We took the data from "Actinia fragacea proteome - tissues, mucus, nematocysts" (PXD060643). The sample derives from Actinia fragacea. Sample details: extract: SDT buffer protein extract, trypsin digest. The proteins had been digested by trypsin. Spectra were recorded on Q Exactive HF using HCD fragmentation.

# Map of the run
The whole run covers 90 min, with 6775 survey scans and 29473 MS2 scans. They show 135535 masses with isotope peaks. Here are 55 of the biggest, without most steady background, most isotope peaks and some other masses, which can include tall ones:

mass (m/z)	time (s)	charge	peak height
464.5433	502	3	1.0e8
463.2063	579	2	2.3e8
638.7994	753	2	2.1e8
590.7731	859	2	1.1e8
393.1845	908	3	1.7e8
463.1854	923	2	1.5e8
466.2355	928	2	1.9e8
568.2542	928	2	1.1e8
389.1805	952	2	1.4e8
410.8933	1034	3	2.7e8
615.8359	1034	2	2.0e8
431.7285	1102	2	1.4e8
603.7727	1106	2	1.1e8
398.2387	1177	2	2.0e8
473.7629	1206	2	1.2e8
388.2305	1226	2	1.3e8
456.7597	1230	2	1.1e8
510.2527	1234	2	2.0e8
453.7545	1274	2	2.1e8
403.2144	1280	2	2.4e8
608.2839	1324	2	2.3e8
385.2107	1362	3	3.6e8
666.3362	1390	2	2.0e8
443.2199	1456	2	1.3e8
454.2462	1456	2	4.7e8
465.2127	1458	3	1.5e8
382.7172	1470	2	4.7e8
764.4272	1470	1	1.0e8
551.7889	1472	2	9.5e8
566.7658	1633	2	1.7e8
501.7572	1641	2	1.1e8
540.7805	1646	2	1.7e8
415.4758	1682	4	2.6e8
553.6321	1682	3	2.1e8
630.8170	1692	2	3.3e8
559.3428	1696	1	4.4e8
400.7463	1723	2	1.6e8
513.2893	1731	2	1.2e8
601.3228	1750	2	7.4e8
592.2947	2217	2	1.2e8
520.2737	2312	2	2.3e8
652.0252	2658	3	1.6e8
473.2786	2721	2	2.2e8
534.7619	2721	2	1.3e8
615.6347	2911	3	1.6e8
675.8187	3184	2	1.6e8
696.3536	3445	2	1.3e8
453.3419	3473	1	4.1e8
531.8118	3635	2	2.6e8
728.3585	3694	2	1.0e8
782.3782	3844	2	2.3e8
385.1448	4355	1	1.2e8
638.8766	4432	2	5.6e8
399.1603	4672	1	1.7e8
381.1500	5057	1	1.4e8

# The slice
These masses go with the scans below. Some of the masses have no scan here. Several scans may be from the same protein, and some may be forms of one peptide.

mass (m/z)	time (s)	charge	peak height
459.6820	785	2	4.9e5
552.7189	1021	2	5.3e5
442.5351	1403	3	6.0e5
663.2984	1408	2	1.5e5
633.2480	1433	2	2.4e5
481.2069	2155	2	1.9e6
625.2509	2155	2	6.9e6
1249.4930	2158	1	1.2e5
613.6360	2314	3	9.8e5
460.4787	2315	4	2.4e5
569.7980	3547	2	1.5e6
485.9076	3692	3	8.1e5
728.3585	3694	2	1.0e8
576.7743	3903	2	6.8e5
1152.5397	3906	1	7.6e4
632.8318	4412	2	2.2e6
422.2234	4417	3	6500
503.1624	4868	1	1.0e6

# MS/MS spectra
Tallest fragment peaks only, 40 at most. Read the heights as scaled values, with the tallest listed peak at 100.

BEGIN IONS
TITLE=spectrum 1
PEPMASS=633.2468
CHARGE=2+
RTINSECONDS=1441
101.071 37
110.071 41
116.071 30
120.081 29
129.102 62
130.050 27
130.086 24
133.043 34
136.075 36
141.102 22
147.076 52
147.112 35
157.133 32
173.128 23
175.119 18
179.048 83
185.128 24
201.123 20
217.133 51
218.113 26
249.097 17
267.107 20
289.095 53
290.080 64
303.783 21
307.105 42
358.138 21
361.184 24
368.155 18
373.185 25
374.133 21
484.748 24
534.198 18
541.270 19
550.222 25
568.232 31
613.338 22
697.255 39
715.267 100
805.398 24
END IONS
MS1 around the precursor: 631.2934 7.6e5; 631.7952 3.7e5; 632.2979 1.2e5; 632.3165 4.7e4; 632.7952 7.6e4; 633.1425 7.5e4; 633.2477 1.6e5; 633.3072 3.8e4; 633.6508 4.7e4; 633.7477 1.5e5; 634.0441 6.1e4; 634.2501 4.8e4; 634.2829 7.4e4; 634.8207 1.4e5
Shortlist:
- EHTAEM[Oxidation]PFQC[Carbamidomethyl], 99%
From: ZP domain-containing protein-like (LOC116301744, A0A6P8IIX3, Actinia tenebrosa)
Ions assigned:
179.048  y1
307.105  y2
267.107  b2
368.155  b3
568.232  b5
715.267  b6
358.138  b6^2
289.095  y2-H2O
290.080  y2-NH3
534.198  y4-NH3
249.097  b2-H2O
550.222  b5-H2O
697.255  b6-H2O
373.185  internal PFQ
374.133  internal EM[Oxidation]P
101.071  imm Q
110.071  imm H
120.081  imm F
133.043  imm C(cam)

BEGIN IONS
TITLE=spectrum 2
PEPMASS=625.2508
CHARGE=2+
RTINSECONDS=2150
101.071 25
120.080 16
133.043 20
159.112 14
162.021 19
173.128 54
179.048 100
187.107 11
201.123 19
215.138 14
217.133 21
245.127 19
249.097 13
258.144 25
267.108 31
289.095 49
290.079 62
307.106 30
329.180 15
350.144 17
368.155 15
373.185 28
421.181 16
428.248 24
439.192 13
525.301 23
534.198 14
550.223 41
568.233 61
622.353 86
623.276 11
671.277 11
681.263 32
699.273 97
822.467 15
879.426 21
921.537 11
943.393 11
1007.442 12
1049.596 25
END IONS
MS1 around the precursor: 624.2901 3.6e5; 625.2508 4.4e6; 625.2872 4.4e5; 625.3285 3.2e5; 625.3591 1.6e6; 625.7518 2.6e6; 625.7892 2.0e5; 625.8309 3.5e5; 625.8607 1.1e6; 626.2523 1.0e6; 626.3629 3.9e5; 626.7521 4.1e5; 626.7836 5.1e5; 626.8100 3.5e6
Relative to scan 1, the neutral mass is about 15.99 Da lighter. The peaks in common include that scan's b2, b3, b5, y1 and y2. Shifted by that mass, divided by the ion's charge: scan 1's b6 to 699.273, b6^2 to 350.144.
Shortlist:
- EHTAEMPFQC[Carbamidomethyl], 99%
From: ZP domain-containing protein-like (LOC116301744, A0A6P8IIX3, Actinia tenebrosa)
Ions assigned:
179.048  y1
307.106  y2
267.108  b2
368.155  b3
439.192  b4
568.233  b5
699.273  b6
350.144  b6^2
943.393  b8
289.095  y2-H2O
290.079  y2-NH3
534.198  y4-NH3
249.097  b2-H2O
421.181  b4-H2O
550.223  b5-H2O
681.263  b6-H2O
671.277  a6
217.133  internal PF-CO
245.127  internal PF
373.185  internal PFQ
101.071  imm Q
120.080  imm F
133.043  imm C(cam)

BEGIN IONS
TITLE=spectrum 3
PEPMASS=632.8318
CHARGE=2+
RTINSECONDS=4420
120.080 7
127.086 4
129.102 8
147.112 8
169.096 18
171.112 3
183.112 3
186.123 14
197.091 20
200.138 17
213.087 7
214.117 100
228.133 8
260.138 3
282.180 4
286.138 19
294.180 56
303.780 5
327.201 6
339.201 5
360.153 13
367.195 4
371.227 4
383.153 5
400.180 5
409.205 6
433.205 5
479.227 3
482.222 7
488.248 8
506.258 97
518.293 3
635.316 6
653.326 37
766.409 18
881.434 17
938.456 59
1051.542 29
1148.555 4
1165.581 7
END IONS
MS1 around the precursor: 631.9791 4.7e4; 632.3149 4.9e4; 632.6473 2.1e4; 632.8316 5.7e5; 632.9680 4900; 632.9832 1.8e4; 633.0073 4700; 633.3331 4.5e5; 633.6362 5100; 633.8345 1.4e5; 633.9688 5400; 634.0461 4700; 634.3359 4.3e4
Shortlist:
- VNLGDIFPDFK, 99%
From: Peroxiredoxin-6-like (LOC116304834, A0A6P8IU89, Actinia tenebrosa)
Ions assigned:
147.112  y1
294.180  y2
409.205  y3
506.258  y4
653.326  y5
766.409  y6
881.434  y7
938.456  y8
1051.542  y9
1165.581  y10
214.117  b2
327.201  b3
129.102  y1-H2O
488.248  y4-H2O
635.316  y5-H2O
1148.555  y10-NH3
197.091  b2-NH3
367.195  b4-NH3
482.222  b5-NH3
186.123  a2
171.112  internal LG
200.138  internal NL-CO
213.087  internal PD
228.133  internal NL
286.138  internal LGD
360.153  internal FPD
400.180  internal NLGD
433.205  internal GDIF
120.080  imm F

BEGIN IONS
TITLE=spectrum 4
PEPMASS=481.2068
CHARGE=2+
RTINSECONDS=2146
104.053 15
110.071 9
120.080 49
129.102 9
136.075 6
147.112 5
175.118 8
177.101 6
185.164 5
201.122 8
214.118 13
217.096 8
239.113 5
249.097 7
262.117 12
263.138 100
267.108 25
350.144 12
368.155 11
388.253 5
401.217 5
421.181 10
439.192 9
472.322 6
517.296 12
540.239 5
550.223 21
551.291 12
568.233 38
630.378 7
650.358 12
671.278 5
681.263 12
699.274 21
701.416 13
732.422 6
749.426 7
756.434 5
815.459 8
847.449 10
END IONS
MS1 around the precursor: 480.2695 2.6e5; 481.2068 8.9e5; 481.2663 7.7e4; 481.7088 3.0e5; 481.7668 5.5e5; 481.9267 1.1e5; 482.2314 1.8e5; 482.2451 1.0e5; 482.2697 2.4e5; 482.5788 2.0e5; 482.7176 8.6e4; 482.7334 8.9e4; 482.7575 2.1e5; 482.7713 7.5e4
Against scan 2, this peptide measures about 288.09 Da lighter. The two peak together, so the shorter may have broken off the longer in the ion source. The peaks in common include scan 2's b2, b3, b4, b5, b6 and b6^2.
Shortlist:
- EHTAEMPF, 98%
From: ZP domain-containing protein-like (LOC116301744, A0A6P8IIX3, Actinia tenebrosa)
Ions assigned:
263.138  y2
267.108  b2
368.155  b3
439.192  b4
568.233  b5
699.274  b6
350.144  b6^2
249.097  b2-H2O
421.181  b4-H2O
550.223  b5-H2O
681.263  b6-H2O
239.113  a2
540.239  a5
671.278  a6
104.053  imm M
110.071  imm H
120.080  imm F

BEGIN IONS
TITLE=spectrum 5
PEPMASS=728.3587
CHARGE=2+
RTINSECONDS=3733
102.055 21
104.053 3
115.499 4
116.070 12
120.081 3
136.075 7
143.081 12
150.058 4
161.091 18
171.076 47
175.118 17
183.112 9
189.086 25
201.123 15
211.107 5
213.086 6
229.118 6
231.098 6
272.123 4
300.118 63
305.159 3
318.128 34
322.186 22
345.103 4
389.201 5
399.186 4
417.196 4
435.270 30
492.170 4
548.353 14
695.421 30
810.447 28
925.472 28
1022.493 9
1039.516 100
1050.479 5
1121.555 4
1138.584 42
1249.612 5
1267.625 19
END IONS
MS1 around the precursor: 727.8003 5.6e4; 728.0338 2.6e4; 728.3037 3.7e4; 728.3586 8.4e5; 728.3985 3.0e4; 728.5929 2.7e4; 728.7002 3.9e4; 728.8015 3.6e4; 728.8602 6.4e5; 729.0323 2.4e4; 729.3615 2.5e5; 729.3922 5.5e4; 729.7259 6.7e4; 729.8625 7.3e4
Shortlist:
- STEVNDDFIIFR, 99%
From: ZP domain-containing protein-like (LOC116301744, A0A6P8IIX3, Actinia tenebrosa)
Ions assigned:
175.118  y1
322.186  y2
435.270  y3
548.353  y4
695.421  y5
810.447  y6
925.472  y7
1039.516  y8
1138.584  y9
1267.625  y10
189.086  b2
318.128  b3
417.196  b4
305.159  y2-NH3
1022.493  y8-NH3
1121.555  y9-NH3
1249.612  y10-H2O
171.076  b2-H2O
300.118  b3-H2O
399.186  b4-H2O
161.091  a2
389.201  a4
201.123  internal EV-CO
211.107  internal EV-H2O
213.086  internal TE-H2O
229.118  internal EV
231.098  internal TE
345.103  internal NDD
492.170  internal NDDF
102.055  imm E
120.081  imm F

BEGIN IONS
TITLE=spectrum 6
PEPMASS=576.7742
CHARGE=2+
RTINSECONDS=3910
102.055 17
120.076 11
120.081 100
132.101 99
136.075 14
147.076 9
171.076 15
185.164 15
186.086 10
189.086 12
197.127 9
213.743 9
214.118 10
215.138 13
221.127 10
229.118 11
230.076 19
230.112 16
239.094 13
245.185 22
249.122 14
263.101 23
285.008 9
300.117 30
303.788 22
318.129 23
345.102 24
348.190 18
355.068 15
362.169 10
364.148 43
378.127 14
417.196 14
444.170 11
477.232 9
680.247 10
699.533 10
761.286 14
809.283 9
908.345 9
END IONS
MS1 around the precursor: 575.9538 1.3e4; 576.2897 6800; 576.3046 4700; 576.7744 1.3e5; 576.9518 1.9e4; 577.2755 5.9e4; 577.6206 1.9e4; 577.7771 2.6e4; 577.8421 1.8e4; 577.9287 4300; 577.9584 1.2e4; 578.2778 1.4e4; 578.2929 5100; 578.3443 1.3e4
Against scan 5, this peptide measures about 303.17 Da lighter. Recurring here: that scan's b2, b3 and b4. Shifted by that mass: scan 5's y3 to 132.101 (y1 here), y4 to 245.185 (y2 here).
Shortlist:
- STEVNDDFII, 99%
From: ZP domain-containing protein-like (LOC116301744, A0A6P8IIX3, Actinia tenebrosa)
Ions assigned:
132.101  y1
245.185  y2
189.086  b2
318.129  b3
417.196  b4
761.286  b7
171.076  b2-H2O
300.117  b3-H2O
214.118  internal VN
229.118  internal EV
230.076  internal ND
263.101  internal DF
345.102  internal NDD
378.127  internal DDF
444.170  internal VNDD
102.055  imm E
120.081  imm F

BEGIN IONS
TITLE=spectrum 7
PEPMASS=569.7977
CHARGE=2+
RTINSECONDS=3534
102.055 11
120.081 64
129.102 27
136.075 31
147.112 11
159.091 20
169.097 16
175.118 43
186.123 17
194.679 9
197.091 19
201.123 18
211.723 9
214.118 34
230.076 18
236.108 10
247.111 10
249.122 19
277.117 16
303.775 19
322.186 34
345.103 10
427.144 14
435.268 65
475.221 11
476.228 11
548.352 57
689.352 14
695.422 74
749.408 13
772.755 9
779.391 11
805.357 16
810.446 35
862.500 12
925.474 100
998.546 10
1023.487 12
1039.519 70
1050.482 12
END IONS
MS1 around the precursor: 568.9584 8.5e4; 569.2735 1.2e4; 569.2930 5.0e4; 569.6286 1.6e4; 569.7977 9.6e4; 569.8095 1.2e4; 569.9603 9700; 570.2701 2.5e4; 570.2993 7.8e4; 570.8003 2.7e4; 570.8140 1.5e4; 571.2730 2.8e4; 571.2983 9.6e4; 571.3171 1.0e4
Against scan 5, this peptide measures about 317.12 Da lighter. Shared peaks include scan 5's y1, y2, y3, y4, y5, y6, y7 and y8.
Shortlist:
- VNDDFIIFR, 99%
From: ZP domain-containing protein-like (LOC116301744, A0A6P8IIX3, Actinia tenebrosa)
Ions assigned:
175.118  y1
322.186  y2
435.268  y3
548.352  y4
695.422  y5
810.446  y6
925.474  y7
1039.519  y8
214.118  b2
197.091  b2-NH3
427.144  b4-NH3
186.123  a2
230.076  internal ND
345.103  internal NDD
120.081  imm F

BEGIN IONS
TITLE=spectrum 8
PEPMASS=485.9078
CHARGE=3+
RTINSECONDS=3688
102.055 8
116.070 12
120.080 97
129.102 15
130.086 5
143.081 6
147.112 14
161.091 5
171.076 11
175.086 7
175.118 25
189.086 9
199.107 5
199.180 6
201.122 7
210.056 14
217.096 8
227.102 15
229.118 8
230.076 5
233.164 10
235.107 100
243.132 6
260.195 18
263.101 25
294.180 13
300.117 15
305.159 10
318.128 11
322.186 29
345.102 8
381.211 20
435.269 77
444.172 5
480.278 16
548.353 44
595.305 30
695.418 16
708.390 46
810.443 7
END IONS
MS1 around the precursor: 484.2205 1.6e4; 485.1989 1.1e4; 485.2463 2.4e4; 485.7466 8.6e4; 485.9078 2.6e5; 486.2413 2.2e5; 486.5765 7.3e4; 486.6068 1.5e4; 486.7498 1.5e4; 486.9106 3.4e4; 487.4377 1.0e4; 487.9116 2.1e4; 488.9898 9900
The same neutral mass as scan 5, at another charge. The peaks in common include that scan's b2, b3, y1, y2, y3, y4, y5 and y6.
Shortlist:
- STEVNDDFIIFR, 99%
From: ZP domain-containing protein-like (LOC116301744, A0A6P8IIX3, Actinia tenebrosa)
Ions assigned:
175.118  y1
322.186  y2
435.269  y3
548.353  y4
695.418  y5
810.443  y6
189.086  b2
318.128  b3
305.159  y2-NH3
171.076  b2-H2O
300.117  b3-H2O
161.091  a2
201.122  internal EV-CO
229.118  internal EV
230.076  internal ND
235.107  internal DF-CO
263.101  internal DF
345.102  internal NDD
444.172  internal VNDD
102.055  imm E
120.080  imm F

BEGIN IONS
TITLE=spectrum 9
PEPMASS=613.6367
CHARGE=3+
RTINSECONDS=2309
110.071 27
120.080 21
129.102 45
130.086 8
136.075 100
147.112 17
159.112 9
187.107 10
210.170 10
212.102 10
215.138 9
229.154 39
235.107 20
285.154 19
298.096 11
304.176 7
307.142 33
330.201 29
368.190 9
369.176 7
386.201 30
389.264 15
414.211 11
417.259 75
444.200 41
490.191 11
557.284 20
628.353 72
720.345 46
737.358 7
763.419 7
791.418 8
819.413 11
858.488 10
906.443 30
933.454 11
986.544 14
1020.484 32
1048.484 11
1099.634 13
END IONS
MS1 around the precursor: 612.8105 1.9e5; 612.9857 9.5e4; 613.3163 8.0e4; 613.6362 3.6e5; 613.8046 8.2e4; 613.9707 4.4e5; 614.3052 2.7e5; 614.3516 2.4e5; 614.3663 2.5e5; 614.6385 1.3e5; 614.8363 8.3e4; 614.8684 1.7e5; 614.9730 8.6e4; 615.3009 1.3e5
Shortlist:
- RFLPNYDNVYLHC[Carbamidomethyl]K, 99%
From: ZP domain-containing protein-like (LOC116301744, A0A6P8IIX3, Actinia tenebrosa)
Ions assigned:
147.112  y1
307.142  y2
444.200  y3
557.284  y4
720.345  y5
819.413  y6
933.454  y7
1048.484  y8
304.176  b2
417.259  b3
628.353  b5
791.418  b6
906.443  b7
1020.484  b8
129.102  y1-H2O
130.086  y1-NH3
389.264  a3
763.419  a6
212.102  internal PN
298.096  internal HC[Carbamidomethyl]
414.211  internal YLH
490.191  internal PNYD
110.071  imm H
120.080  imm F
136.075  imm Y

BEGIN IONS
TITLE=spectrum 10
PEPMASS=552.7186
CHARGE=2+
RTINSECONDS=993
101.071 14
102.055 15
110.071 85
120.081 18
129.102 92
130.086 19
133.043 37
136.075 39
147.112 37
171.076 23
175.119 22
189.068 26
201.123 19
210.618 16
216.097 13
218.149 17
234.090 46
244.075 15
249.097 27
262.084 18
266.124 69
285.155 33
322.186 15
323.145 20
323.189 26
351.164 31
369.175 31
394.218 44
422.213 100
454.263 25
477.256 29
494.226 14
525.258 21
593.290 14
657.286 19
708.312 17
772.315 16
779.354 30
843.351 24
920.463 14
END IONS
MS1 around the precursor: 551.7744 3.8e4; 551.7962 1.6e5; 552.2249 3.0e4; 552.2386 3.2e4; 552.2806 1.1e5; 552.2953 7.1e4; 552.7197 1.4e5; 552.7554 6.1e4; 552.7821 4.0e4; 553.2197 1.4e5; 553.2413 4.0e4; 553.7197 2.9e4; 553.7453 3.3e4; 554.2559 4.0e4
Shortlist:
- C[Carbamidomethyl]TADYM[Oxidation]EAK, 99%
From: ZP domain-containing protein-like (LOC116301744, A0A6P8IIX3, Actinia tenebrosa)
Ions assigned:
147.112  y1
218.149  y2
494.226  y4
657.286  y5
772.315  y6
843.351  y7
262.084  b2
129.102  y1-H2O
130.086  y1-NH3
201.123  y2-NH3
593.290  y5-CH4SO
708.312  y6-CH4SO
779.354  y7-CH4SO
244.075  b2-H2O
133.043  a1
234.090  a2
102.055  imm E
136.075  imm Y

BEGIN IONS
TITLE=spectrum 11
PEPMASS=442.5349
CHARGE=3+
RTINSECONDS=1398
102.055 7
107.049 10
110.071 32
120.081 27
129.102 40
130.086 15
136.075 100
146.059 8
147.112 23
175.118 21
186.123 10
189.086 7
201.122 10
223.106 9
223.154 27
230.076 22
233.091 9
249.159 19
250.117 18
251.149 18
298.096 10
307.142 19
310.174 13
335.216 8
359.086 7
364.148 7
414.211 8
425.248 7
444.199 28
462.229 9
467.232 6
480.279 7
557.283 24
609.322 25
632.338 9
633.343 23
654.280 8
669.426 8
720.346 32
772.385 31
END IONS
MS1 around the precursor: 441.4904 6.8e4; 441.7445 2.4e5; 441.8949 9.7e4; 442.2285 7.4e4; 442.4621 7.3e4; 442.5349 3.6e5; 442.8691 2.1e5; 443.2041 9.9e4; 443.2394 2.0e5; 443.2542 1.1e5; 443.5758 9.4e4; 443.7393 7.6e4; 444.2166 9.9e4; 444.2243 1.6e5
Compared with scan 9, this peptide measures about 513.31 Da lighter. Recurring here: scan 9's y1, y2, y3, y4 and y5.
Shortlist:
- NYDNVYLHC[Carbamidomethyl]K, 99%
From: ZP domain-containing protein-like (LOC116301744, A0A6P8IIX3, Actinia tenebrosa)
Ions assigned:
147.112  y1
307.142  y2
444.199  y3
557.283  y4
720.346  y5
467.232  y7^2
129.102  y1-H2O
130.086  y1-NH3
250.117  a2
223.154  internal LH-CO
230.076  internal DN
251.149  internal LH
298.096  internal HC[Carbamidomethyl]
414.211  internal YLH
110.071  imm H
136.075  imm Y

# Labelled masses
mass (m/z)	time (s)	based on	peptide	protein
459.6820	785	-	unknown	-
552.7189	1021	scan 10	C[Carbamidomethyl]TADYM[Oxidation]EAK	ZP domain-containing protein-like (A0A6P8IIX3)
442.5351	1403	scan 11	NYDNVYLHC[Carbamidomethyl]K	ZP domain-containing protein-like (A0A6P8IIX3)
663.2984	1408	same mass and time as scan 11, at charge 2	NYDNVYLHC[Carbamidomethyl]K	ZP domain-containing protein-like (A0A6P8IIX3)
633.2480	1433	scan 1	EHTAEM[Oxidation]PFQC[Carbamidomethyl]	ZP domain-containing protein-like (A0A6P8IIX3)
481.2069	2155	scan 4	EHTAEMPF	ZP domain-containing protein-like (A0A6P8IIX3)
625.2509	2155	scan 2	EHTAEMPFQC[Carbamidomethyl]	ZP domain-containing protein-like (A0A6P8IIX3)
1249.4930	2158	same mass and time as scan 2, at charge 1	EHTAEMPFQC[Carbamidomethyl]	ZP domain-containing protein-like (A0A6P8IIX3)
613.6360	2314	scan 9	RFLPNYDNVYLHC[Carbamidomethyl]K	ZP domain-containing protein-like (A0A6P8IIX3)
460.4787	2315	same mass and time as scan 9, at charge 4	RFLPNYDNVYLHC[Carbamidomethyl]K	ZP domain-containing protein-like (A0A6P8IIX3)
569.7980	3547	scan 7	VNDDFIIFR	ZP domain-containing protein-like (A0A6P8IIX3)
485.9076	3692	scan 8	STEVNDDFIIFR	ZP domain-containing protein-like (A0A6P8IIX3)
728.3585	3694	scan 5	STEVNDDFIIFR	ZP domain-containing protein-like (A0A6P8IIX3)
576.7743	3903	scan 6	STEVNDDFII	ZP domain-containing protein-like (A0A6P8IIX3)
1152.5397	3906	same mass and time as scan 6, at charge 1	STEVNDDFII	ZP domain-containing protein-like (A0A6P8IIX3)
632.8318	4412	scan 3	VNLGDIFPDFK	Peroxiredoxin-6-like (A0A6P8IU89)
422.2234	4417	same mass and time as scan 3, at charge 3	VNLGDIFPDFK	Peroxiredoxin-6-like (A0A6P8IU89)
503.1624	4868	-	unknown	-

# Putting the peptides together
- Scans 1, 2, 4, 5, 6, 7, 8, 9, 10 and 11: 8 peptides of ZP domain-containing protein-like (LOC116301744, A0A6P8IIX3, Actinia tenebrosa). These scans cover residues 45-53, 76-87, 128-137 and 258-271 of its 379 residues.